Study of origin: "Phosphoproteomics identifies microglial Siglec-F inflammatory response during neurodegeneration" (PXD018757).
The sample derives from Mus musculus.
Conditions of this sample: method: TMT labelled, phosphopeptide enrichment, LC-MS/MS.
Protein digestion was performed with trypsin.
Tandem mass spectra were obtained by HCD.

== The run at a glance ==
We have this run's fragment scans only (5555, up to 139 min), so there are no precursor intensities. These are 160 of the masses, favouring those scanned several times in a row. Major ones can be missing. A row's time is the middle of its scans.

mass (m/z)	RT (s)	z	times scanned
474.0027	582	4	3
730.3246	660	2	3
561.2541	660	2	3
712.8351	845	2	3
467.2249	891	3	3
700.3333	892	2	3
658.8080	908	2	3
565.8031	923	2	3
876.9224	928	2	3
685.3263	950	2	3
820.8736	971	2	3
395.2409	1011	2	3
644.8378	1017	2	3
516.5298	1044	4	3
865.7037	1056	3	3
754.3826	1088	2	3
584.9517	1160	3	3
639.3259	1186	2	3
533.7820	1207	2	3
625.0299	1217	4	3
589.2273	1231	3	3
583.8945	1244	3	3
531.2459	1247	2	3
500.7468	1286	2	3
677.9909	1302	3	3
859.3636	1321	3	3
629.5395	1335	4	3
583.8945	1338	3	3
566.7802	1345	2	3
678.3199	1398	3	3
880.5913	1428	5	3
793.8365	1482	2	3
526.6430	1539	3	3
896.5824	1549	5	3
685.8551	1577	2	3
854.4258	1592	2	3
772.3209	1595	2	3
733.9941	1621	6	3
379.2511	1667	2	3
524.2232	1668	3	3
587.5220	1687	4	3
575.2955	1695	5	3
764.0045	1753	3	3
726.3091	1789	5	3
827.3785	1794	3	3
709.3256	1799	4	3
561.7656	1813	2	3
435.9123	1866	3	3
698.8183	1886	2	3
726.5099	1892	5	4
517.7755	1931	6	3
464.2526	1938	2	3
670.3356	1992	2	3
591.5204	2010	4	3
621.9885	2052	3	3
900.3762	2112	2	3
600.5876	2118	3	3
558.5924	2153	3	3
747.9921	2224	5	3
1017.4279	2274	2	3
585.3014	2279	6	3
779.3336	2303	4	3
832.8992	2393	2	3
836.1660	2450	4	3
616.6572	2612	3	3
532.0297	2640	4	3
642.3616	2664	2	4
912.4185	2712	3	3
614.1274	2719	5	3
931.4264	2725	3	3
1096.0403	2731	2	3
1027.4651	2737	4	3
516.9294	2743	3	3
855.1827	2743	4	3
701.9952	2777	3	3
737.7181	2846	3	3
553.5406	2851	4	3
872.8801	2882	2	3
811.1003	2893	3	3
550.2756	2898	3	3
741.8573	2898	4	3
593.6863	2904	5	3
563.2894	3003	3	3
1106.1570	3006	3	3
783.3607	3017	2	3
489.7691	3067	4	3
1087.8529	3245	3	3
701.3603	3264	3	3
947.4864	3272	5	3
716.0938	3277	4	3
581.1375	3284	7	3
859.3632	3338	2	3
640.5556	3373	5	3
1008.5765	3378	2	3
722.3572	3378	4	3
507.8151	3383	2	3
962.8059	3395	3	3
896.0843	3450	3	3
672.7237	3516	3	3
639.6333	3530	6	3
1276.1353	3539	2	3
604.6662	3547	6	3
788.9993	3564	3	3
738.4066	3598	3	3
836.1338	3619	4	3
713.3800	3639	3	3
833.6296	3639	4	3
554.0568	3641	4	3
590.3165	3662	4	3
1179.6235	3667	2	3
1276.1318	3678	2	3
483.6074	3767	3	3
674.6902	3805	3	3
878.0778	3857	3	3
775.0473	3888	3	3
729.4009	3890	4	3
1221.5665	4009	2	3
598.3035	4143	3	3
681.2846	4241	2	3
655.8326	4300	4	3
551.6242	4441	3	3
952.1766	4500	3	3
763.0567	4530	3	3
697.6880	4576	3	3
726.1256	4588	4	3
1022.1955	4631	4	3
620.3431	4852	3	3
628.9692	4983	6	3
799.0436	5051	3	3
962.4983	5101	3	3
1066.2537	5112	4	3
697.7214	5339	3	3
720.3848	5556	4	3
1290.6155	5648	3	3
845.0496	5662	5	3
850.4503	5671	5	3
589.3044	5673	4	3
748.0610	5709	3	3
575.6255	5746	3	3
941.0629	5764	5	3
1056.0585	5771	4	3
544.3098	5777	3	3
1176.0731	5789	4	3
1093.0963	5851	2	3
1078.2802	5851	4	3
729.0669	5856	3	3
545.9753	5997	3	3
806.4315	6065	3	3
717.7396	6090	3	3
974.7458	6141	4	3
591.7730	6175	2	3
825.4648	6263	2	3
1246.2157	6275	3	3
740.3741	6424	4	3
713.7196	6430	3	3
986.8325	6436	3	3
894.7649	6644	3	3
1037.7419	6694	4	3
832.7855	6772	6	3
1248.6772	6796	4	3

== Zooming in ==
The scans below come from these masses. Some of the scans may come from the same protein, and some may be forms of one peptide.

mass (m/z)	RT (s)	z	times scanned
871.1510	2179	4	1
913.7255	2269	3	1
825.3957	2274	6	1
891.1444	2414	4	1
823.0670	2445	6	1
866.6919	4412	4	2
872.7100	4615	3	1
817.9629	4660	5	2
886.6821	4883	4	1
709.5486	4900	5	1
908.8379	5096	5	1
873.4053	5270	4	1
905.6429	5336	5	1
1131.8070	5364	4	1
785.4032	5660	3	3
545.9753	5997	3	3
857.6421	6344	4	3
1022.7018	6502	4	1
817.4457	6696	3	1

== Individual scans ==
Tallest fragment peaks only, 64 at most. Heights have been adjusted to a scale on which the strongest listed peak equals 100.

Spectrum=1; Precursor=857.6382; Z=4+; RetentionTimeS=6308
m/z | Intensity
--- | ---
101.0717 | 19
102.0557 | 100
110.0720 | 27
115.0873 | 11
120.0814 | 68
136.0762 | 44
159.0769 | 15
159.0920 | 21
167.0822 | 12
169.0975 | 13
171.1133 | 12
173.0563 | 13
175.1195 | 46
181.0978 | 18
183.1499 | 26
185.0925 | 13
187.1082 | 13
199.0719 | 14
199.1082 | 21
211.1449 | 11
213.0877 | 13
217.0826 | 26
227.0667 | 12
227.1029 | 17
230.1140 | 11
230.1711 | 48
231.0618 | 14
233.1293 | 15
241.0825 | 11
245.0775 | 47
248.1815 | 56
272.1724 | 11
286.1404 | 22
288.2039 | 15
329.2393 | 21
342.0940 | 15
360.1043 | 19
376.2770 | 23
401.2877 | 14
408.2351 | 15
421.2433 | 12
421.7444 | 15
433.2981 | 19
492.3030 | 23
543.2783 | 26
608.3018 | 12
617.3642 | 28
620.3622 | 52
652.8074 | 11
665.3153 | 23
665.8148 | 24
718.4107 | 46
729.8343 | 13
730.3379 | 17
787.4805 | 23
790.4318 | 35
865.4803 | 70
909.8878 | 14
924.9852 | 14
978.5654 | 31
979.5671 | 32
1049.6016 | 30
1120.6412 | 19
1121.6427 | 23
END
Identified fragments: 101.0717 [immonium Q]; 102.0557 [immonium E]; 120.0814 [immonium F]; 136.0762 [immonium Y]; 175.1195 [y1]; 230.1140 [int(SAA)]; 230.1711 [intact tag]; 288.2039 [y2]; 329.2393 [b1]; 342.0940 [int(DED-H2O)]; 360.1043 [int(DED)]; 401.2877 [y3]; 492.3030 [b2]; 617.3642 [y5]; 620.3622 [b3]; 718.4107 [y6]; 790.4318 [b5-H3PO4]; 865.4803 [y7]; 978.5654 [y8]; 979.5671 [y8 isotope]; 1049.6016 [y9]; 1120.6412 [y10]; 1121.6427 [y10 isotope]
Leading candidate: (tmt)-VYQTS(ph)PTDEDEEDDESSAAALFTSELLR 60% / (tmt)-VYQT(ph)SPTDEDEEDDESSAAALFTSELLR 25%
Protein: Traf2 and NCK-interacting protein kinase (Tnik, P83510)

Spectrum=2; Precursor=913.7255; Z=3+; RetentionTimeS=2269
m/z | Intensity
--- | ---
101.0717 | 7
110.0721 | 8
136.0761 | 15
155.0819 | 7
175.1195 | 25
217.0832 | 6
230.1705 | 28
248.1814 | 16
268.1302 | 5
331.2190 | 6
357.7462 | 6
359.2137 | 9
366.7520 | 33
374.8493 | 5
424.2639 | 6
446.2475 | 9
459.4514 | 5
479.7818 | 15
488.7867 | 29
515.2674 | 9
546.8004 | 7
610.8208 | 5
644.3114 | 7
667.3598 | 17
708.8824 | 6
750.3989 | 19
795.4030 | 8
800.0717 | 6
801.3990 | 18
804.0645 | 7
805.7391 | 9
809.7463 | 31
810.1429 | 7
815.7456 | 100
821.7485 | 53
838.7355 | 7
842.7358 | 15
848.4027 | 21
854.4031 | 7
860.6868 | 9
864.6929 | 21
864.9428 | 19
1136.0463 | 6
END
Identified fragments: 175.1195 [y1]; 230.1705 [intact tag]; 331.2190 [a1]; 357.7462 [y4-H2O++]; 359.2137 [b1]; 366.7520 [y4++]; 424.2639 [y5++]; 446.2475 [b2]; 479.7818 [y6-H2O++]; 488.7867 [y6++]; 515.2674 [b3-H3PO4]; 610.8208 [y8++]; 644.3114 [b4-H3PO4]; 667.3598 [y9++]; 708.8824 [y10-H3PO4++]
Leading candidate: (tmt)-ESS(ph)ES(ph)TNTT(ph)IEDEDTK(tmt)VR 25% / (tmt)-ESS(ph)EST(ph)NTT(ph)IEDEDTK(tmt)VR 20% / (tmt)-ESS(ph)ESTNT(ph)T(ph)IEDEDTK(tmt)VR 15% / (tmt)-ESSES(ph)T(ph)NTT(ph)IEDEDTK(tmt)VR 5%
Protein: Calcium/calmodulin-dependent protein kinase type II subunit alpha (Camk2a, P11798), if the peptide is right

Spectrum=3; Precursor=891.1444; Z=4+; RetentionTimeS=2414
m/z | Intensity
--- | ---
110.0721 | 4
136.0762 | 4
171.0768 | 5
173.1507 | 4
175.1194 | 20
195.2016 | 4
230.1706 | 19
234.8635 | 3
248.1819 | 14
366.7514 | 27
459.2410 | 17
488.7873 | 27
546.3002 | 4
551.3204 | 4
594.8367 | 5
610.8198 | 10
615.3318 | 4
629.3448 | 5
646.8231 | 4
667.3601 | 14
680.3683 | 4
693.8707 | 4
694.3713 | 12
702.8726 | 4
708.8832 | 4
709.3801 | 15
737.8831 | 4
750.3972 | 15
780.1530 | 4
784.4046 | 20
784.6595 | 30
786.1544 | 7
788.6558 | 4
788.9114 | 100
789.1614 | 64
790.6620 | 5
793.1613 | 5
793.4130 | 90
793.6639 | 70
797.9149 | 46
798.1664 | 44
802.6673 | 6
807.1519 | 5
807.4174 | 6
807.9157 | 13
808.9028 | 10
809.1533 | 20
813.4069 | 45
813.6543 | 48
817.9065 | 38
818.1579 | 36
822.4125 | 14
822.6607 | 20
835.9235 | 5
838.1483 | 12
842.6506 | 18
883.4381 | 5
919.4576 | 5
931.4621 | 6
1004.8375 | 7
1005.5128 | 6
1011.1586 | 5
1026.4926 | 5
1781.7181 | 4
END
Identified fragments: 175.1194 [y1]; 230.1706 [intact tag]; 366.7514 [y4++]; 459.2410 [b2]; 488.7873 [y6++]; 546.3002 [y7++]; 551.3204 [b6++]; 594.8367 [b7++]; 610.8198 [y8++]; 615.3318 [b4]; 629.3448 [b8-H3PO4++]; 667.3601 [y9++]; 693.8707 [b9-H3PO4++]; 708.8832 [y10-H3PO4++]
Leading candidate: (tmt)-NDGVK(tmt)ESS(ph)ES(ph)TNT(ph)T(ph)IEDEDTK(tmt)VR 30% / (tmt)-NDGVK(tmt)ESS(ph)EST(ph)NT(ph)T(ph)IEDEDTK(tmt)VR 20% / (tmt)-NDGVK(tmt)ESS(ph)ES(ph)T(ph)NTT(ph)IEDEDTK(tmt)VR 20%
Protein: Calcium/calmodulin-dependent protein kinase type II subunit alpha (Camk2a, P11798), if the peptide is right

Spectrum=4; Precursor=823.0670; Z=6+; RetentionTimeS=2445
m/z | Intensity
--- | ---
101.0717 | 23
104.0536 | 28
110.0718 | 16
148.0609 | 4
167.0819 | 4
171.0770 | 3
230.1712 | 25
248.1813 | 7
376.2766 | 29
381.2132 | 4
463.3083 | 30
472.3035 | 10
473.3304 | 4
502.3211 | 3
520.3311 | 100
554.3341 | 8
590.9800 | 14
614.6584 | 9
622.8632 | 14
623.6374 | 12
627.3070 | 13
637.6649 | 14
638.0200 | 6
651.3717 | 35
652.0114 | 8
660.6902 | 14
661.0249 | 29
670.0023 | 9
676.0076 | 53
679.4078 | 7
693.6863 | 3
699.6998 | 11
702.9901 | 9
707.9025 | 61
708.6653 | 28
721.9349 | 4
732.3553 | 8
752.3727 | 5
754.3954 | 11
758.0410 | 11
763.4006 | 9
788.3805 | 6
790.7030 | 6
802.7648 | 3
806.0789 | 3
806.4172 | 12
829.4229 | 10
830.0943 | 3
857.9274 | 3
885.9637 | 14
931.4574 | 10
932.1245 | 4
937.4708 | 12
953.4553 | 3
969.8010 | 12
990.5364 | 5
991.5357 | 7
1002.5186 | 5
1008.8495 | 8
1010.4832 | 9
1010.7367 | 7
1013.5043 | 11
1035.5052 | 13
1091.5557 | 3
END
Identified fragments: 101.0717 [immonium Q]; 104.0536 [immonium M]; 110.0718 [immonium H]; 230.1712 [intact tag]; 376.2766 [y1]; 381.2132 [y5-H2O++]; 463.3083 [y2]; 472.3035 [b4++]; 502.3211 [y3-H2O]; 520.3311 [y3]; 651.3717 [y4]; 707.9025 [b9++]; 763.4006 [b17+++]; 806.0789 [b18+++]; 806.4172 [b18+++ isotope]; 857.9274 [y14-NH3++]; 990.5364 [b15-H3PO4++]
Leading candidate: (tmt)-NIEK(tmt)PTGTDPAGRDS(ph)PIQSC(cam)QDLT(ph)PVSHSQSETQMGSK(tmt) picked at isotope +2 20% / (tmt)-NIEK(tmt)PTGTDPAGRDS(ph)PIQSC(cam)QDLTPVSHS(ph)QSETQMGSK(tmt) picked at isotope +2 5% / (tmt)-NIEK(tmt)PTGTDPAGRDS(ph)PIQSC(cam)QDLTPVSHSQS(ph)ETQMGSK(tmt) picked at isotope +2 5% / (tmt)-NIEK(tmt)PTGTDPAGRDS(ph)PIQSC(cam)QDLTPVS(ph)HSQSETQMGSK(tmt) picked at isotope +2 5%
Protein: Netrin receptor DCC (Dcc, P70211), if the peptide is right

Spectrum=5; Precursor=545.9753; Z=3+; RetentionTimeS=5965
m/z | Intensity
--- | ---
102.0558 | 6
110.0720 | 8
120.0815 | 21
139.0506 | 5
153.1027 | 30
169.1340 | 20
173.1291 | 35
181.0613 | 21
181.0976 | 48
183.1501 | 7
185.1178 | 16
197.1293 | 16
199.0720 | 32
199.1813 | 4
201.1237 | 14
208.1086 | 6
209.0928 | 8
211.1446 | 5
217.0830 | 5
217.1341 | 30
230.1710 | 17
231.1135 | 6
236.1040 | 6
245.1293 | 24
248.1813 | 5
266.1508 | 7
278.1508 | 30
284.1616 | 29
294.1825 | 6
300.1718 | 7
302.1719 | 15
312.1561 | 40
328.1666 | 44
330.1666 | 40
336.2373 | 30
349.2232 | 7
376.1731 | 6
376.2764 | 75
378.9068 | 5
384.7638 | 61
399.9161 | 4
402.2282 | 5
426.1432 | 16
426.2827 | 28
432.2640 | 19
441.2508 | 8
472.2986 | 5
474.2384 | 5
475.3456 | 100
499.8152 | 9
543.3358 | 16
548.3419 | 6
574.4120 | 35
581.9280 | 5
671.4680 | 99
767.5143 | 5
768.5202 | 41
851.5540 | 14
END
Identified fragments: 102.0558 [a1]; 120.0815 [immonium F]; 169.1340 [int(PV-CO)]; 173.1291 [int(SI-CO)]; 183.1501 [int(LP-CO)]; 197.1293 [int(PV)]; 199.0720 [b2-H2O]; 201.1237 [int(SI)]; 211.1446 [int(LP)]; 217.0830 [b2]; 217.1341 [int(PF-CO)]; 230.1710 [intact tag]; 245.1293 [int(PF)]; 294.1825 [int(PPV)]; 302.1719 [a3]; 312.1561 [b3-H2O]; 330.1666 [b3]; 336.2373 [y4++]; 376.2764 [y1]; 384.7638 [y5++]; 426.1432 [int(PFT(ph))]; 426.2827 [y6-H3PO4++]; 475.3456 [y2]; 499.8152 [y7-H3PO4++]; 548.3419 [y8-H3PO4++]; 574.4120 [y3]; 671.4680 [y4]; 768.5202 [y5]; 851.5540 [y6-H3PO4]
Leading candidate: (ac)-SSILPFT(ph)PPVVK(tmt) 99%
Protein: Mothers against decapentaplegic homolog 2 (Smad2, Q62432)

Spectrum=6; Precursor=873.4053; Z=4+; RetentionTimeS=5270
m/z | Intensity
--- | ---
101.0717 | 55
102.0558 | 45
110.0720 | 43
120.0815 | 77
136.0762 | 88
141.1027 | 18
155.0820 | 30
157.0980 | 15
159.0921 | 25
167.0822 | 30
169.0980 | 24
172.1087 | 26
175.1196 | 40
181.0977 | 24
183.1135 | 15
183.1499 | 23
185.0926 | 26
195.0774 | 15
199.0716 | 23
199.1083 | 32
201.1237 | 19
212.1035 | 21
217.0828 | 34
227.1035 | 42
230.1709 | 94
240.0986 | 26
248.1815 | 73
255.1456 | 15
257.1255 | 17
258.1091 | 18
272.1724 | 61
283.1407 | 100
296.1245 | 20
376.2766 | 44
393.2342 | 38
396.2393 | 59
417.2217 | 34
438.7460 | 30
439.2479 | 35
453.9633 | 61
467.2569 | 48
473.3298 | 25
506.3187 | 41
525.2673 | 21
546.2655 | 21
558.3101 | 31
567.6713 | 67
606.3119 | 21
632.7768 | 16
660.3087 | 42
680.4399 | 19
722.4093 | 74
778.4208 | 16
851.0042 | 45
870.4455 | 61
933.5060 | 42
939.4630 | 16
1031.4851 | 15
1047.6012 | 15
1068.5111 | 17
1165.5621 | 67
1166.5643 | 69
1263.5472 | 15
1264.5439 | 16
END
Identified fragments: 101.0717 [immonium Q]; 102.0558 [immonium E]; 120.0815 [immonium F]; 136.0762 [immonium Y]; 175.1196 [y1]; 212.1035 [int(PGG)]; 230.1709 [intact tag]; 283.1407 [int(PGQ)]; 393.2342 [b1]; 417.2217 [y3]; 506.3187 [b2]; 525.2673 [int(PGQLE)]; 546.2655 [y4]; 660.3087 [y5]; 722.4093 [b4-H3PO4]; 870.4455 [y7]; 933.5060 [b7-H3PO4]; 939.4630 [y8-H3PO4]; 1031.4851 [b7]; 1068.5111 [y9-H3PO4]; 1165.5621 [y10-H3PO4]; 1166.5643 [y10-H3PO4 isotope]; 1263.5472 [y10]; 1264.5439 [y10 isotope]
Leading candidate: (tmt)-YIFS(ph)PGGLSESPGQLEQQPES(ph)PLNENQR 90%
Protein: Tyrosine-protein kinase receptor TYRO3 (Tyro3, P55144)

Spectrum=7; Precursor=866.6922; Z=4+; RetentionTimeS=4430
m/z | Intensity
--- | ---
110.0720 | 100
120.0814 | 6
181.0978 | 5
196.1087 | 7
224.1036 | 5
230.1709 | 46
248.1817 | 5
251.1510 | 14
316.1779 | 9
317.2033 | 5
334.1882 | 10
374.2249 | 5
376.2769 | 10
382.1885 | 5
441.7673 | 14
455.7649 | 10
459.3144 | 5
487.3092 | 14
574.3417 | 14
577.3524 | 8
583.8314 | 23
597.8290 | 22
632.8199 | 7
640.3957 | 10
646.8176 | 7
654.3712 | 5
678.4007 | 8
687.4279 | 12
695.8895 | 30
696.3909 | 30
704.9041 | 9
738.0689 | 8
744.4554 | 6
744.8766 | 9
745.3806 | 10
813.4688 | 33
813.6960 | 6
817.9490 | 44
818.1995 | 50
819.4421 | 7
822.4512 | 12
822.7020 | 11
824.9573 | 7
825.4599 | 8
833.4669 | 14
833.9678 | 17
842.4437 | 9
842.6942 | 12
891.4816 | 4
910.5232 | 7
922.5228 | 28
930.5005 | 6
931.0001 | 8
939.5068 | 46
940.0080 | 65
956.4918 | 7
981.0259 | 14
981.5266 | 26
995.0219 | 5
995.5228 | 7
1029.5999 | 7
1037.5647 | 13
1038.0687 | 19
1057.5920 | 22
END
Identified fragments: 110.0720 [immonium H]; 120.0814 [immonium F]; 230.1709 [intact tag]; 251.1510 [int(HL)]; 317.2033 [b1]; 374.2249 [b2]; 376.2769 [y1]; 382.1885 [int(PFH)]; 459.3144 [a3]; 487.3092 [b3]; 574.3417 [b4]; 577.3524 [y3]; 597.8290 [b10-H3PO4++]; 640.3957 [y7++]; 646.8176 [b10++]; 654.3712 [b11-H3PO4++]; 678.4007 [y4]; 687.4279 [b5]; 744.8766 [b12-H3PO4++]; 745.3806 [b12-H3PO4++ isotope]; 813.4688 [b7-H3PO4]; 824.9573 [y10-NH3++]; 825.4599 [y10-NH3++ isotope]; 833.4669 [y10++]; 833.9678 [y10++ isotope]; 910.5232 [b8-H3PO4]; 922.5228 [y6]; 930.5005 [y12-H2O++]; 931.0001 [y12-NH3++]; 939.5068 [y12++]; 940.0080 [y12++ isotope]; 956.4918 [int(PDQEEK(tmt))]; 981.0259 [y13-H3PO4++]; 981.5266 [y13-H3PO4++ isotope]; 1037.5647 [y14-H3PO4++]; 1038.0687 [y14-H3PO4++ isotope]; 1057.5920 [b9-H3PO4]
Leading candidate: (tmt)-SGISLGS(ph)PFHLT(ph)PDQEEK(tmt)PFTSNK(tmt) 99%
Protein: Adenomatous polyposis coli protein (Apc, Q61315)

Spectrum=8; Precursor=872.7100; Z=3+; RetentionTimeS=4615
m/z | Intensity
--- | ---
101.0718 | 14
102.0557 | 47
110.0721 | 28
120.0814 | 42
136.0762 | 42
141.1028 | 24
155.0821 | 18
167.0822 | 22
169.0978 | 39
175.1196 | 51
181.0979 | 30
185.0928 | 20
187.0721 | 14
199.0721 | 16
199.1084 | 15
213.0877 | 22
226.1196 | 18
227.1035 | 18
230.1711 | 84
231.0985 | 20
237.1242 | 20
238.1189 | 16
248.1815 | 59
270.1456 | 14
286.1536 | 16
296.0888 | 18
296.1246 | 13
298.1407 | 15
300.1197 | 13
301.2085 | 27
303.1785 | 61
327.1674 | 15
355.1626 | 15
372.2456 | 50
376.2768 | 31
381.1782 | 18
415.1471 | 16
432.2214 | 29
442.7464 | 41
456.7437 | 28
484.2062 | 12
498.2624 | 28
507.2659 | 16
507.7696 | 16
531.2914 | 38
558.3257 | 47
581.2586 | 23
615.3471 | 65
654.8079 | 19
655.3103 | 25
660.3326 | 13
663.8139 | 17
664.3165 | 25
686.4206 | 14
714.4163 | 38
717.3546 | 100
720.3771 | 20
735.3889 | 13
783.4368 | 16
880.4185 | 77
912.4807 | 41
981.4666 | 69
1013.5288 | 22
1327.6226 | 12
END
Identified fragments: 101.0718 [immonium Q]; 102.0557 [immonium E]; 136.0762 [immonium Y]; 175.1196 [y1]; 187.0721 [int(GE)]; 213.0877 [int(ET-H2O)]; 230.1711 [intact tag]; 231.0985 [int(ET)]; 286.1536 [y2-NH3]; 301.2085 [b1]; 303.1785 [y2]; 372.2456 [b2]; 432.2214 [y3]; 531.2914 [y4]; 558.3257 [b3]; 615.3471 [b4]; 660.3326 [y5]; 686.4206 [a5]; 714.4163 [b5]; 717.3546 [y6]; 783.4368 [b6-H3PO4]; 880.4185 [y7]; 912.4807 [b7-H3PO4]; 981.4666 [y8]; 1013.5288 [b8-H3PO4]
Leading candidate: (tmt)-AAWGVS(ph)ETES(ph)DLTYGEVEQR 95%
Protein: Voltage-gated inwardly rectifying potassium channel KCNH7 (Kcnh7, Q9ER47)

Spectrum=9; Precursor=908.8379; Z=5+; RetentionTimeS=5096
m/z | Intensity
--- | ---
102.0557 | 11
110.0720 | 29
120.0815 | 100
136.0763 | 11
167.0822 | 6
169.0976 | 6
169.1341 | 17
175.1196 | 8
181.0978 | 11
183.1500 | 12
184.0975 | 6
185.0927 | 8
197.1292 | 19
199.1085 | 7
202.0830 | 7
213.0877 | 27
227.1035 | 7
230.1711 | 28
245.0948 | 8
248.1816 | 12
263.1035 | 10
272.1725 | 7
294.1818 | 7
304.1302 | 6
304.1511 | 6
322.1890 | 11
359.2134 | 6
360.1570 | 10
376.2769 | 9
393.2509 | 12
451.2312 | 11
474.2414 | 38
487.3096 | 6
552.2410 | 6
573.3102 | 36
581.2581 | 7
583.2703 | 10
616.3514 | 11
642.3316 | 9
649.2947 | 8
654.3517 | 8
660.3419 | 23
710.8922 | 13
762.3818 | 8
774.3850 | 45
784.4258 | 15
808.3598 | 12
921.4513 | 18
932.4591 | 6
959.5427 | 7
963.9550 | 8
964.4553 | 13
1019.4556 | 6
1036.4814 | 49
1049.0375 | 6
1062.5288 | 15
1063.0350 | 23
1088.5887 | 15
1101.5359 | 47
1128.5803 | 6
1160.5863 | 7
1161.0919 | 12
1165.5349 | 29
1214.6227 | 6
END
Identified fragments: 102.0557 [immonium E]; 110.0720 [immonium H]; 120.0815 [immonium F]; 169.1341 [int(PV-CO)]; 175.1196 [y1]; 185.0927 [int(DP-CO)]; 197.1292 [int(PV)]; 199.1085 [int(EP-CO)]; 202.0830 [int(SN)]; 213.0877 [int(DP)]; 227.1035 [int(EP)]; 230.1711 [intact tag]; 245.0948 [int(PM(ox))]; 263.1035 [int(FD)]; 322.1890 [y2]; 359.2134 [b1]; 360.1570 [int(FDP)]; 451.2312 [y3]; 474.2414 [b2]; 487.3096 [int(K(tmt)E)]; 573.3102 [b3]; 583.2703 [y9++]; 616.3514 [int(K(tmt)EE)]; 642.3316 [b4-H2O]; 649.2947 [int(PIDEGH)]; 660.3419 [b4]; 774.3850 [b5]; 808.3598 [y6]; 921.4513 [b6]; 959.5427 [int(PDFIK(tmt)E)]; 963.9550 [y16++]; 964.4553 [y16++ isotope]; 1019.4556 [b7-NH3]; 1036.4814 [b7]; 1062.5288 [b14++]; 1063.0350 [b14++ isotope]; 1101.5359 [y9-CH4SO]; 1160.5863 [b16++]; 1161.0919 [b16++ isotope]; 1165.5349 [y9]; 1214.6227 [y10-CH4SO]
Leading candidate: (tmt)-EDVSNFDPDFIK(tmt)EEPVLT(ph)PIDEGHLPM(ox)INQDEFR 90%
Protein: Protein kinase C eta type (Prkch, P23298)

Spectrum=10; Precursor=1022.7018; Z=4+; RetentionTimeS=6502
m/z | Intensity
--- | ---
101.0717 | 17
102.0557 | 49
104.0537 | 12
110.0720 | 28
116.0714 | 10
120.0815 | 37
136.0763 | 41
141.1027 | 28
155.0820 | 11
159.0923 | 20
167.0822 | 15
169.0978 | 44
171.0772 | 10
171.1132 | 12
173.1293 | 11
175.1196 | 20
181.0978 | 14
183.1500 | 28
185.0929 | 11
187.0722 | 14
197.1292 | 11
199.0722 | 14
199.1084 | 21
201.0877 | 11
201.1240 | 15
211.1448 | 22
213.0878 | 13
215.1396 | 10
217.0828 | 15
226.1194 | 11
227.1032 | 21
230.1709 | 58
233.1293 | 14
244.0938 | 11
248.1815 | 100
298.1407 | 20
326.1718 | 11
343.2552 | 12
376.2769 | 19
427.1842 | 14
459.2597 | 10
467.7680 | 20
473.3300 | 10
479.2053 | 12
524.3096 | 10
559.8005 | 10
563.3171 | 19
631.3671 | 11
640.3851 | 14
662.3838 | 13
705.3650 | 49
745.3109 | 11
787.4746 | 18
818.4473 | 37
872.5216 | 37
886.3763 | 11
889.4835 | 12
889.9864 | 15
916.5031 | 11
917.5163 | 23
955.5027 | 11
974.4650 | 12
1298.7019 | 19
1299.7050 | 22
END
Identified fragments: 102.0557 [immonium E]; 120.0815 [immonium F]; 136.0763 [immonium Y]; 175.1196 [y1]; 230.1709 [intact tag]; 244.0938 [int(GEG)]; 298.1407 [int(EPA)]; 343.2552 [b1]; 427.1842 [int(EEPA)]; 459.2597 [y4-NH3]; 563.3171 [y5]; 640.3851 [b4-H3PO4]; 662.3838 [y6]; 705.3650 [y13-H2O++]; 872.5216 [y8]; 916.5031 [b6-H3PO4]; 1298.7019 [y12]; 1299.7050 [y12 isotope]
Leading candidate: (tmt)-LIS(ph)DFEDT(ph)DGEGGAYTDNELEEPAEEPLVSSITR 25% / (tmt)-LIS(ph)DFEDTDGEGGAY(ph)TDNELEEPAEEPLVSSITR 15% / (tmt)-LIS(ph)DFEDTDGEGGAYT(ph)DNELEEPAEEPLVSSITR 15%
Protein: Tight junction protein 2 (Tjp2, Q9Z0U1), if the peptide is right

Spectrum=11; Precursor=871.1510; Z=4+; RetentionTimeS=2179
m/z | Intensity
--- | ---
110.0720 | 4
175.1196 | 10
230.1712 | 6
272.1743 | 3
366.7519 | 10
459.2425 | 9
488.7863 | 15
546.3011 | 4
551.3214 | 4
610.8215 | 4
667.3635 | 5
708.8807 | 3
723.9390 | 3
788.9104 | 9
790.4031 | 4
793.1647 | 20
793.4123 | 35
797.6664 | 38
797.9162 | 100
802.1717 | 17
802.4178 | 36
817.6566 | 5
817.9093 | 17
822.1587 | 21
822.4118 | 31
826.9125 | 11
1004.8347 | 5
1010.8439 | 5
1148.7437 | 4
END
Identified fragments: 175.1196 [y1]; 230.1712 [intact tag]; 366.7519 [y4++]; 459.2425 [b2]; 488.7863 [y6++]; 546.3011 [y7++]; 551.3214 [b6++]; 610.8215 [y8++]; 667.3635 [y9++]; 708.8807 [y10-H3PO4++]
Leading candidate: (tmt)-NDGVK(tmt)ESS(ph)ES(ph)TNTT(ph)IEDEDTK(tmt)VR 10% / (tmt)-NDGVK(tmt)ES(ph)SES(ph)TNTT(ph)IEDEDTK(tmt)VR 10% / (tmt)-NDGVK(tmt)ES(ph)S(ph)ESTNTT(ph)IEDEDTK(tmt)VR 10% / (tmt)-NDGVK(tmt)ESSES(ph)TNT(ph)T(ph)IEDEDTK(tmt)VR 5%
Protein: Calcium/calmodulin-dependent protein kinase type II subunit alpha (Camk2a, P11798), if the peptide is right

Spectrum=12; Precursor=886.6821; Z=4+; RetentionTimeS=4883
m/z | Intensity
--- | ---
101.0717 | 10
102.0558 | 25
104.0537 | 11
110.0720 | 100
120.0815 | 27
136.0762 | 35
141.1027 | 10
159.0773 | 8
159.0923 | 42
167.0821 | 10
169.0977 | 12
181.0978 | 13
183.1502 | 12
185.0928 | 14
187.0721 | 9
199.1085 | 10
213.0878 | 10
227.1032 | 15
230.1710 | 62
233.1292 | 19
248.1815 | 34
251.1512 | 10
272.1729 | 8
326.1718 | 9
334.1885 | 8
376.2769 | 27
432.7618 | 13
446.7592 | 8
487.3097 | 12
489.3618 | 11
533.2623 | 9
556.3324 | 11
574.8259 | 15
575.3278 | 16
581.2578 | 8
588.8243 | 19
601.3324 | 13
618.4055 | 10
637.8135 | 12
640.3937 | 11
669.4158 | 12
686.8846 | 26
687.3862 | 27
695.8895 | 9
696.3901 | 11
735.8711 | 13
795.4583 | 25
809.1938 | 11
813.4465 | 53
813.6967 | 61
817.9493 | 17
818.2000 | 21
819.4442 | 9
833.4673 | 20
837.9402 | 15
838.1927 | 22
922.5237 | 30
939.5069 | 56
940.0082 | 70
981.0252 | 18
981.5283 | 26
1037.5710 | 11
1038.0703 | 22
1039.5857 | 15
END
Relative to scan 7, the neutral mass is about 79.96 Da heavier. Recurring here: that scan's b3, y1, y6, y7++, y10++ and y12++.
Identified fragments: 101.0717 [immonium Q]; 102.0558 [immonium E]; 110.0720 [immonium H]; 120.0815 [immonium F]; 230.1710 [intact tag]; 376.2769 [y1]; 487.3097 [b3]; 556.3324 [b4-H3PO4]; 637.8135 [b10-H3PO4++]; 640.3937 [y7++]; 669.4158 [b5-H3PO4]; 833.4673 [y10++]; 922.5237 [y6]; 939.5069 [y12++]; 940.0082 [y12++ isotope]; 981.0252 [y13-H3PO4++]; 981.5283 [y13-H3PO4++ isotope]; 1037.5710 [y14-H3PO4++]; 1038.0703 [y14-H3PO4++ isotope]
Leading candidate: (tmt)-SGIS(ph)LGS(ph)PFHLT(ph)PDQEEK(tmt)PFTSNK(tmt) 85%
Protein: Adenomatous polyposis coli protein (Apc, Q61315)

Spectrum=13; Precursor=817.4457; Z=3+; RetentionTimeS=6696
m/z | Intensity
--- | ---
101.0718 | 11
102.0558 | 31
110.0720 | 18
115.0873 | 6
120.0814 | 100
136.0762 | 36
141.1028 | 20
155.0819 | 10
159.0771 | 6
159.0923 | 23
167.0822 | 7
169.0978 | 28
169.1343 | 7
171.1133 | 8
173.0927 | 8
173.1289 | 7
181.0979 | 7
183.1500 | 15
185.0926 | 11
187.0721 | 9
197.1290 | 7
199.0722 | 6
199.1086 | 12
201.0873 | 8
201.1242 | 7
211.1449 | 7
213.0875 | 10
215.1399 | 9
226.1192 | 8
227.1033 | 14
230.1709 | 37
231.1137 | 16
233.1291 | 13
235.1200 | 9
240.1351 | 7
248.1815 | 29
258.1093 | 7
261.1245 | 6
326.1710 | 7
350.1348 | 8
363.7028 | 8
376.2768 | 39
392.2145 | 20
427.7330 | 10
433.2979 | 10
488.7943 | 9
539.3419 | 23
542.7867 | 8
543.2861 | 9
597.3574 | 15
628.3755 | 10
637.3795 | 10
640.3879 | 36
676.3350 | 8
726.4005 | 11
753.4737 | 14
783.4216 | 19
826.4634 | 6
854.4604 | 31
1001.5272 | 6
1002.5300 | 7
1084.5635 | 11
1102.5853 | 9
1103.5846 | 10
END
Identified fragments: 102.0558 [immonium E]; 120.0814 [immonium F]; 136.0762 [immonium Y]; 230.1709 [intact tag]; 258.1093 [int(EGA)]; 326.1710 [int(PVE)]; 350.1348 [int(FSD)]; 376.2768 [y1]; 539.3419 [y2]; 543.2861 [y7-NH3++]; 597.3574 [b4]; 640.3879 [y3]; 726.4005 [b5]; 753.4737 [y4]; 783.4216 [b6]; 826.4634 [a7]; 854.4604 [b7]; 1001.5272 [b8]; 1002.5300 [b8 isotope]; 1084.5635 [b9-H2O]; 1102.5853 [b9]; 1103.5846 [b9 isotope]
Leading candidate: (tmt)-NGPVEGAFTVFSDFLTYK(tmt) 99%
Protein: Cathepsin B (Ctsb, P10605)

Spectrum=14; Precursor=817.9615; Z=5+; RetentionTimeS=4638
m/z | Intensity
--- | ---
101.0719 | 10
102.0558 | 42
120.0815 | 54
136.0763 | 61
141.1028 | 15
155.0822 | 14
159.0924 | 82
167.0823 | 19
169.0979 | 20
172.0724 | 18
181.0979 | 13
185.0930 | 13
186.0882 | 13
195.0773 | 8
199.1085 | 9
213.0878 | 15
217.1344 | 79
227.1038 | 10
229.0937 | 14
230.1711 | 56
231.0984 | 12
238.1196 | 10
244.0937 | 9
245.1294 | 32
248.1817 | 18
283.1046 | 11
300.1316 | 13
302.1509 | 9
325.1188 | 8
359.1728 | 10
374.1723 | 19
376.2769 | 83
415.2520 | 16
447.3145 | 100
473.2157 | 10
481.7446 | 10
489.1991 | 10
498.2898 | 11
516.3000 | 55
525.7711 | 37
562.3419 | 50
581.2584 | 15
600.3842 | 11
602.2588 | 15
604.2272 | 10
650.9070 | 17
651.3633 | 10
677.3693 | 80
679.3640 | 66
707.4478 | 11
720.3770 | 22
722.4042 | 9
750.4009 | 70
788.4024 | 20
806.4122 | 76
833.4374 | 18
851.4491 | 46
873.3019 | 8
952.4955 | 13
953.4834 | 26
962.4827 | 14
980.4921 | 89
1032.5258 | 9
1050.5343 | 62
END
Identified fragments: 101.0719 [immonium Q]; 102.0558 [immonium E]; 120.0815 [immonium F]; 136.0763 [immonium Y]; 159.0924 [immonium W]; 172.0724 [int(GN)]; 186.0882 [int(AN)]; 213.0878 [int(TE-H2O)]; 217.1344 [int(PF-CO)]; 229.0937 [int(GGN)]; 230.1711 [intact tag]; 231.0984 [int(TE)]; 244.0937 [int(NE)]; 245.1294 [int(PF)]; 300.1316 [int(ANGG)]; 302.1509 [int(PFG)]; 359.1728 [int(NPF)]; 374.1723 [int(PFE)]; 376.2769 [y1]; 415.2520 [b2]; 447.3145 [y2]; 473.2157 [int(PFGGN)]; 489.1991 [int(PFED)]; 498.2898 [b3-H2O]; 516.3000 [b3]; 525.7711 [y7++]; 562.3419 [y3]; 602.2588 [int(PFGGNE)]; 604.2272 [int(PFEDD)]; 677.3693 [y4]; 679.3640 [b4]; 722.4042 [a5]; 750.4009 [b5]; 788.4024 [y5-H2O]; 806.4122 [y5]; 833.4374 [b6-H2O]; 851.4491 [b6]; 952.4955 [a7]; 953.4834 [y6]; 962.4827 [b7-H2O]; 980.4921 [b7]; 1032.5258 [y7-H2O]; 1050.5343 [y7]
Leading candidate: (tmt)-GQTYATEWS(ph)DDESGNPFGGNEANGGANPFEDDAK(tmt) 60% / (tmt)-GQTYATEWSDDES(ph)GNPFGGNEANGGANPFEDDAK(tmt) 30%
Protein: Protein kinase C and casein kinase substrate in neurons protein 1 (Pacsin1, Q61644)

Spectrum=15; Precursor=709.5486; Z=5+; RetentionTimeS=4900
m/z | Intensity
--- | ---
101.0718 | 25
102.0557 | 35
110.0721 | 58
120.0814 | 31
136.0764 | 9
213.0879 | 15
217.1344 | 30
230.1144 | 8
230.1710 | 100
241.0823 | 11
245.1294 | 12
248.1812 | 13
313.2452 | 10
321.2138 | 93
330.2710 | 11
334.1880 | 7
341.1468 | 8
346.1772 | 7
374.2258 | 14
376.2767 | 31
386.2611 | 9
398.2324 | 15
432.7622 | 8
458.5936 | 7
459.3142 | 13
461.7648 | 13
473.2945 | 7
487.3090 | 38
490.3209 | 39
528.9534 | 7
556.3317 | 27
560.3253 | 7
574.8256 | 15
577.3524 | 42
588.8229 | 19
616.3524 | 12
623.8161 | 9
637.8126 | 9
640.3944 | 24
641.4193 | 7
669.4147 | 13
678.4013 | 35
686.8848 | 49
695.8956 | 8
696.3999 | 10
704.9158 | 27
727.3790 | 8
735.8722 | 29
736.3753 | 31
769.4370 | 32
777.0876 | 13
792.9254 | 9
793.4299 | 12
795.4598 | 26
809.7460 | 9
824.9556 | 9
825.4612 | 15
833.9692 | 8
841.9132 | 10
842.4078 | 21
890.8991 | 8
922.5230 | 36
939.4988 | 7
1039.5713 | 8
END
The same neutral mass as scan 12, at another charge and at about the same time. Recurring here: that scan's b3, y1, y6, y7++ and y12++.
Identified fragments: 101.0718 [immonium Q]; 102.0557 [immonium E]; 110.0721 [immonium H]; 120.0814 [immonium F]; 213.0879 [int(PD)]; 217.1344 [int(PF-CO)]; 230.1710 [intact tag]; 245.1294 [int(PF)]; 341.1468 [int(PDQ)]; 346.1772 [int(PFT)]; 374.2258 [b2]; 376.2767 [y1]; 459.3142 [a3]; 461.7648 [y6++]; 473.2945 [y2-NH3]; 487.3090 [b3]; 490.3209 [y2]; 556.3317 [b4-H3PO4]; 560.3253 [y3-NH3]; 577.3524 [y3]; 616.3524 [int(EEK(tmt))]; 637.8126 [b10-H3PO4++]; 640.3944 [y7++]; 669.4147 [b5-H3PO4]; 678.4013 [y4]; 696.3999 [y8-NH3++]; 704.9158 [y8++]; 769.4370 [y9++]; 824.9556 [y10-NH3++]; 825.4612 [y5]; 890.8991 [b14-H3PO4++]; 922.5230 [y6]; 939.4988 [y12++]
Leading candidate: (tmt)-SGIS(ph)LGS(ph)PFHLT(ph)PDQEEK(tmt)PFTSNK(tmt) 95%
Protein: Adenomatous polyposis coli protein (Apc, Q61315)

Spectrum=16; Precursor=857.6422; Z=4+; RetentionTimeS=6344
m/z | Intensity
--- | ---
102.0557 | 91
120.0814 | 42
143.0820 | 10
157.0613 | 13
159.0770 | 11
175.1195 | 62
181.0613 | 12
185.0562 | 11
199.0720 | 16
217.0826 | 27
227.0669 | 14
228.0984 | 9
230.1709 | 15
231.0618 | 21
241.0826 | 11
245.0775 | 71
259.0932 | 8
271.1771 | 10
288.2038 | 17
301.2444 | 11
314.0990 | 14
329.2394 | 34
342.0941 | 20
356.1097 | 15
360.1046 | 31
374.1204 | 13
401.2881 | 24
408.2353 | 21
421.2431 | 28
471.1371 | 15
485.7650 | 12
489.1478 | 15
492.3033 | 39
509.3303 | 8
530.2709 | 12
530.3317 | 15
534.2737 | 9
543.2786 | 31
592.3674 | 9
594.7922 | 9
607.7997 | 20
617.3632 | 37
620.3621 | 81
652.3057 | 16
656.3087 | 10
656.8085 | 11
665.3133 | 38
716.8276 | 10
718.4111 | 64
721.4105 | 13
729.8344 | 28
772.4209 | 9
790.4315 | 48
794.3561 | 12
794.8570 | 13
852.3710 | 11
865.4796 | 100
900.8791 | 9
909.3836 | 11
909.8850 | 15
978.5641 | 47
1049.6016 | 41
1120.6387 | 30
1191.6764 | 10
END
Identified fragments: 102.0557 [immonium E]; 120.0814 [immonium F]; 143.0820 [int(AA)]; 159.0770 [int(SA)]; 175.1195 [y1]; 199.0720 [int(TD-H2O)]; 217.0826 [int(TD)]; 227.0669 [int(DE-H2O)]; 230.1709 [intact tag]; 231.0618 [int(DD)]; 241.0826 [int(EE-H2O)]; 245.0775 [int(DE)]; 259.0932 [int(EE)]; 271.1771 [y2-NH3]; 288.2038 [y2]; 301.2444 [a1]; 329.2394 [b1]; 342.0941 [int(DED-H2O)]; 356.1097 [int(EDE-H2O)]; 360.1046 [int(DED)]; 374.1204 [int(EDE)]; 401.2881 [y3]; 489.1478 [int(DEDE)]; 492.3033 [b2]; 530.3317 [y4]; 592.3674 [a3]; 617.3632 [y5]; 620.3621 [b3]; 718.4111 [y6]; 721.4105 [b4]; 790.4315 [b5-H3PO4]; 865.4796 [y7]; 978.5641 [y8]; 1049.6016 [y9]; 1120.6387 [y10]; 1191.6764 [y11]
Leading candidate: (tmt)-VYQTS(ph)PTDEDEEDDESSAAALFTSELLR 95%
Protein: Traf2 and NCK-interacting protein kinase (Tnik, P83510)

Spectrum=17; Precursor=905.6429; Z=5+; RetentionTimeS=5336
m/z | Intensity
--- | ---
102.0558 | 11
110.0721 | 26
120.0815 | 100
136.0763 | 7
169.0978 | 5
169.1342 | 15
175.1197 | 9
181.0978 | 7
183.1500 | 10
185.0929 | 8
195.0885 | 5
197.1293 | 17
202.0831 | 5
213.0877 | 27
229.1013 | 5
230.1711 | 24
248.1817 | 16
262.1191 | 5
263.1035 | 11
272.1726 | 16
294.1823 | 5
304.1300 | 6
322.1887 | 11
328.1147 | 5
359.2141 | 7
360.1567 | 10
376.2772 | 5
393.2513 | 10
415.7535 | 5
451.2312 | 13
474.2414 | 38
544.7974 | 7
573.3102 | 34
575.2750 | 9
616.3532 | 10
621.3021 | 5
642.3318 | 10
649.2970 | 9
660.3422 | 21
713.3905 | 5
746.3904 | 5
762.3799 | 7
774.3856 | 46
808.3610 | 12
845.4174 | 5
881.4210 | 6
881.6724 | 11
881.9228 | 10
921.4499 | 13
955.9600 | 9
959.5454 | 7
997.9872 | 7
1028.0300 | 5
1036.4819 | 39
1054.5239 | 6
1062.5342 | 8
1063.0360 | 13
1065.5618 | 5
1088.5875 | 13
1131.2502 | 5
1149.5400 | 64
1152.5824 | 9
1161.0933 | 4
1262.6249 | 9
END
Relative to scan 9, the neutral mass is about 15.97 Da lighter. Recurring here: scan 9's b5, b6, b7, b14++, y1, y2, y3 and y6. Moved by the same mass, divided by the ion's charge: that scan's y9 to 1149.5400, y9++ to 575.2750, y16++ to 955.9600.
Identified fragments: 102.0558 [immonium E]; 110.0721 [immonium H]; 120.0815 [immonium F]; 169.1342 [int(PV-CO)]; 175.1197 [y1]; 185.0929 [int(DP-CO)]; 195.0885 [int(GH)]; 197.1293 [int(PV)]; 202.0831 [int(SN)]; 213.0877 [int(DP)]; 229.1013 [int(PM)]; 230.1711 [intact tag]; 262.1191 [int(NF)]; 263.1035 [int(FD)]; 322.1887 [y2]; 328.1147 [int(DPD)]; 359.2141 [b1]; 360.1567 [int(FDP)]; 451.2312 [y3]; 474.2414 [b2]; 573.3102 [b3]; 575.2750 [y9++]; 616.3532 [int(K(tmt)EE)]; 642.3318 [b4-H2O]; 649.2970 [int(PIDEGH)]; 660.3422 [b4]; 746.3904 [a5]; 774.3856 [b5]; 808.3610 [y6]; 921.4499 [b6]; 955.9600 [y16++]; 959.5454 [int(PDFIK(tmt)E)]; 1036.4819 [b7]; 1062.5342 [b14++]; 1063.0360 [b14++ isotope]; 1149.5400 [y9]; 1262.6249 [y10]
Leading candidate: (tmt)-EDVSNFDPDFIK(tmt)EEPVLT(ph)PIDEGHLPMINQDEFR 90%
Protein: Protein kinase C eta type (Prkch, P23298)

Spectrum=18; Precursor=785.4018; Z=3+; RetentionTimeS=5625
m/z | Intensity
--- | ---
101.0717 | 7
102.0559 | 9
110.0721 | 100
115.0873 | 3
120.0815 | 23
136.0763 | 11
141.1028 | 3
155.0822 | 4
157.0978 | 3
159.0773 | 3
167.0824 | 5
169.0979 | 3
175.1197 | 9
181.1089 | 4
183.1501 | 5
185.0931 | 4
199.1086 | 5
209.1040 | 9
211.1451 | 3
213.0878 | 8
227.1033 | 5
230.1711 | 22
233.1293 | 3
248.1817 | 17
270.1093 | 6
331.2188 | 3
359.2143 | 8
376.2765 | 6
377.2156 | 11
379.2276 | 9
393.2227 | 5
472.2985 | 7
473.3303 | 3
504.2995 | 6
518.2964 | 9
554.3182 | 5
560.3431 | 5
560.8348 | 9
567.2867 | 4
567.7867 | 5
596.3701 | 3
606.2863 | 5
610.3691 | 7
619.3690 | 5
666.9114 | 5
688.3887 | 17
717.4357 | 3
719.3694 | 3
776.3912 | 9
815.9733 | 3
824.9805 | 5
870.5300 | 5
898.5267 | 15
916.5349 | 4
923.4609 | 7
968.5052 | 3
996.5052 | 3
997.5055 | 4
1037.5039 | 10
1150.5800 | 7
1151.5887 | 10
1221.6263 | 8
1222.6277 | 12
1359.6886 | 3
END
Identified fragments: 102.0559 [immonium E]; 110.0721 [immonium H]; 120.0815 [immonium F]; 175.1197 [y1]; 181.1089 [int(HA-CO)]; 183.1501 [int(PL-CO)]; 209.1040 [int(HA)]; 211.1451 [int(PL)]; 230.1711 [intact tag]; 331.2188 [a1]; 359.2143 [b1]; 377.2156 [y3]; 472.2985 [b2]; 518.2964 [b7-H3PO4++]; 567.2867 [b7++]; 567.7867 [b7++ isotope]; 606.2863 [y6]; 619.3690 [b3]; 688.3887 [b4-H3PO4]; 719.3694 [y7]; 776.3912 [y8]; 898.5267 [b6-H3PO4]; 923.4609 [y9]; 968.5052 [a6]; 996.5052 [b6]; 997.5055 [b6 isotope]; 1037.5039 [y10]; 1150.5800 [y11]; 1221.6263 [y12]; 1222.6277 [y12 isotope]
Leading candidate: (tmt)-ELFS(ph)PLHALNFGIGGDTTR 99%
Protein: Platelet-activating factor acetylhydrolase IB subunit alpha2 (Pafah1b2, Q61206)

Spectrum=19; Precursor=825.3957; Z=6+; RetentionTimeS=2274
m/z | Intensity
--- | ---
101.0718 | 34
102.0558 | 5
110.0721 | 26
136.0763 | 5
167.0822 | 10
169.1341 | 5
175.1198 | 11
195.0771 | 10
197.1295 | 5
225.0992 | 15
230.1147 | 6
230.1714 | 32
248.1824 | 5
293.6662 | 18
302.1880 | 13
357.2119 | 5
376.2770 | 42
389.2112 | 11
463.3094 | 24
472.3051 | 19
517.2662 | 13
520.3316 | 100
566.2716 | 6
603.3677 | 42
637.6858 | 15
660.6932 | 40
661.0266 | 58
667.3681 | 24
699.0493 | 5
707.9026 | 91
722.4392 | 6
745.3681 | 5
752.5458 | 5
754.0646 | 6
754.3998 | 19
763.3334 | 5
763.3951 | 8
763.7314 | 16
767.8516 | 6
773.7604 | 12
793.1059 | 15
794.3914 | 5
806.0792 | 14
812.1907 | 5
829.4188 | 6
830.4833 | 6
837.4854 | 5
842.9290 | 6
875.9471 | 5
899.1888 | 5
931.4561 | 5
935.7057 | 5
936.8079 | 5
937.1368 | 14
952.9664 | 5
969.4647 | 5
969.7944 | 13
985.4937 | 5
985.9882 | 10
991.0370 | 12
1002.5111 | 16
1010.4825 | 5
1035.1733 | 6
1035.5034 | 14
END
Identified fragments: 101.0718 [immonium Q]; 102.0558 [immonium E]; 110.0721 [immonium H]; 230.1714 [intact tag]; 376.2770 [y1]; 389.2112 [y5-H2O++]; 463.3094 [y2]; 472.3051 [b4++]; 520.3316 [y3]; 603.3677 [y4-CH4SO]; 637.6858 [b14+++]; 667.3681 [y4]; 707.9026 [b9++]; 763.3951 [b17+++]; 763.7314 [b17+++ isotope]; 767.8516 [y12-NH3++]; 806.0792 [b18+++]; 969.4647 [b22+++]; 969.7944 [b22+++ isotope]
Leading candidate: (tmt)-NIEK(tmt)PTGTDPAGRDS(ph)PIQSC(cam)QDLT(ph)PVSHSQSETQM(ox)GSK(tmt) 15% / (tmt)-NIEK(tmt)PTGTDPAGRDS(ph)PIQSC(cam)QDLTPVSHSQSET(ph)QM(ox)GSK(tmt) 5% / (tmt)-NIEK(tmt)PTGTDPAGRDS(ph)PIQSC(cam)QDLTPVSHS(ph)QSETQM(ox)GSK(tmt) 5% / (tmt)-NIEK(tmt)PTGTDPAGRDS(ph)PIQSC(cam)QDLTPVSHSQS(ph)ETQM(ox)GSK(tmt) 5%
Protein: Netrin receptor DCC (Dcc, P70211), if the peptide is right

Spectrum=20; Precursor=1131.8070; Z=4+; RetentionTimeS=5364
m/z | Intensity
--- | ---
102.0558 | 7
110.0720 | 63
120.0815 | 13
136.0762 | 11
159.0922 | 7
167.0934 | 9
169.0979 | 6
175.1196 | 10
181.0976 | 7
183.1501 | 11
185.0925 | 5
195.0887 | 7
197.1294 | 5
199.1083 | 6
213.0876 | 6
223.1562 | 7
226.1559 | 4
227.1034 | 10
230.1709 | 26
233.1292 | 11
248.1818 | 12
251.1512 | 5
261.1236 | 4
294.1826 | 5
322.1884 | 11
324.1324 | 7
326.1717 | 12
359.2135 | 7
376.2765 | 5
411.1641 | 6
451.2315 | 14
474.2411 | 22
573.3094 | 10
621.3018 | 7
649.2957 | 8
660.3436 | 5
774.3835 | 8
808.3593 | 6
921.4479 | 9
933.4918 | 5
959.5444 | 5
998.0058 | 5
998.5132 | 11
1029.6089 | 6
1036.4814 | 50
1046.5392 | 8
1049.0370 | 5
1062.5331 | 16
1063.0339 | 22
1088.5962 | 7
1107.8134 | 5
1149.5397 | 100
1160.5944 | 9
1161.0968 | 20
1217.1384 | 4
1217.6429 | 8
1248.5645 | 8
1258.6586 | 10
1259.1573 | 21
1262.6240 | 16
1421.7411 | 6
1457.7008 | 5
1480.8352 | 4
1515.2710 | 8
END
Same neutral mass as scan 17, in a different charge state and at about the same time. Recurring here: that scan's b7, b14++, y1, y2, y3, y6, y9 and y10.
Identified fragments: 102.0558 [immonium E]; 110.0720 [immonium H]; 120.0815 [immonium F]; 167.0934 [int(GH-CO)]; 175.1196 [y1]; 185.0925 [int(DP-CO)]; 195.0887 [int(GH)]; 197.1294 [int(PV)]; 199.1083 [int(EP-CO)]; 213.0876 [int(DP)]; 223.1562 [int(HL-CO)]; 227.1034 [int(EP)]; 230.1709 [intact tag]; 251.1512 [int(HL)]; 322.1884 [y2]; 324.1324 [int(EGH)]; 326.1717 [int(EPV)]; 359.2135 [b1]; 451.2315 [y3]; 474.2411 [b2]; 573.3094 [b3]; 649.2957 [int(PIDEGH)]; 660.3436 [b4]; 774.3835 [b5]; 808.3593 [y6]; 921.4479 [b6]; 933.4918 [b12++]; 959.5444 [int(PDFIK(tmt)E)]; 998.0058 [b13++]; 998.5132 [b13++ isotope]; 1036.4814 [b7]; 1062.5331 [b14++]; 1063.0339 [b14++ isotope]; 1149.5397 [y9]; 1160.5944 [b16++]; 1161.0968 [b16++ isotope]; 1217.1384 [b17++]; 1217.6429 [b17++ isotope]; 1248.5645 [b9]; 1258.6586 [b18-H3PO4++]; 1259.1573 [b18-H3PO4++ isotope]; 1262.6240 [y10]
Leading candidate: (tmt)-EDVSNFDPDFIK(tmt)EEPVLT(ph)PIDEGHLPMINQDEFR 99%
Protein: Protein kinase C eta type (Prkch, P23298)

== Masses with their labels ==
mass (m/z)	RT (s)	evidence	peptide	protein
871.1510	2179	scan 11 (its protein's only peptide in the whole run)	(tmt)-NDGVK(tmt)ESS(ph)ES(ph)TNTT(ph)IEDEDTK(tmt)VR (only a guess)	Camk2a, if the peptide is right (rests on one peptide)
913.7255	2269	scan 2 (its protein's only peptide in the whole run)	(tmt)-ESS(ph)ES(ph)TNTT(ph)IEDEDTK(tmt)VR (only a guess)	Camk2a, if the peptide is right (rests on one peptide)
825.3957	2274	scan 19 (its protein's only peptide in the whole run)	(tmt)-NIEK(tmt)PTGTDPAGRDS(ph)PIQSC(cam)QDLT(ph)PVSHSQSETQM(ox)GSK(tmt) (only a guess)	Dcc, if the peptide is right (rests on one peptide)
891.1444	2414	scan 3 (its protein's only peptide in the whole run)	(tmt)-NDGVK(tmt)ESS(ph)ES(ph)TNT(ph)T(ph)IEDEDTK(tmt)VR (only a guess)	Camk2a, if the peptide is right (rests on one peptide)
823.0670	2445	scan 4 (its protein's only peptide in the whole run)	(tmt)-NIEK(tmt)PTGTDPAGRDS(ph)PIQSC(cam)QDLT(ph)PVSHSQSETQMGSK(tmt) picked at isotope +2 (only a guess)	Dcc, if the peptide is right (rests on one peptide)
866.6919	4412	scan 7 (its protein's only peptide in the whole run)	(tmt)-SGISLGS(ph)PFHLT(ph)PDQEEK(tmt)PFTSNK(tmt)	Apc (rests on one peptide)
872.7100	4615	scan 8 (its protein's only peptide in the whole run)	(tmt)-AAWGVS(ph)ETES(ph)DLTYGEVEQR	Kcnh7 (rests on one peptide)
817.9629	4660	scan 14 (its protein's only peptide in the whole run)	(tmt)-GQTYATEWS(ph)DDESGNPFGGNEANGGANPFEDDAK(tmt) (site uncertain)	Pacsin1 (rests on one peptide)
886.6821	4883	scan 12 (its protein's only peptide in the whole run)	(tmt)-SGIS(ph)LGS(ph)PFHLT(ph)PDQEEK(tmt)PFTSNK(tmt)	Apc (rests on one peptide)
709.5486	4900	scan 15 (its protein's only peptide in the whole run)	(tmt)-SGIS(ph)LGS(ph)PFHLT(ph)PDQEEK(tmt)PFTSNK(tmt)	Apc (rests on one peptide)
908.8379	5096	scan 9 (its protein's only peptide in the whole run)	(tmt)-EDVSNFDPDFIK(tmt)EEPVLT(ph)PIDEGHLPM(ox)INQDEFR	Prkch (rests on one peptide)
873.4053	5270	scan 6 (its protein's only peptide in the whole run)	(tmt)-YIFS(ph)PGGLSESPGQLEQQPES(ph)PLNENQR	Tyro3 (rests on one peptide)
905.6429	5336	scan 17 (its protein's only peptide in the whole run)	(tmt)-EDVSNFDPDFIK(tmt)EEPVLT(ph)PIDEGHLPMINQDEFR	Prkch (rests on one peptide)
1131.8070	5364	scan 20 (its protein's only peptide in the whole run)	(tmt)-EDVSNFDPDFIK(tmt)EEPVLT(ph)PIDEGHLPMINQDEFR	Prkch (rests on one peptide)
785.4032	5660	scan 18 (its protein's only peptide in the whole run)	(tmt)-ELFS(ph)PLHALNFGIGGDTTR	Pafah1b2 (rests on one peptide)
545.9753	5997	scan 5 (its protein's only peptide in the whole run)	(ac)-SSILPFT(ph)PPVVK(tmt)	Smad2 (rests on one peptide)
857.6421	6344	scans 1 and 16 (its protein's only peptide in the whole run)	(tmt)-VYQTS(ph)PTDEDEEDDESSAAALFTSELLR	Tnik (rests on one peptide)
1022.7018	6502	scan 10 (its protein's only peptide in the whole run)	(tmt)-LIS(ph)DFEDT(ph)DGEGGAYTDNELEEPAEEPLVSSITR (only a guess)	Tjp2, if the peptide is right (rests on one peptide)
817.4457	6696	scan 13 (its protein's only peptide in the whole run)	(tmt)-NGPVEGAFTVFSDFLTYK(tmt)	Ctsb (rests on one peptide)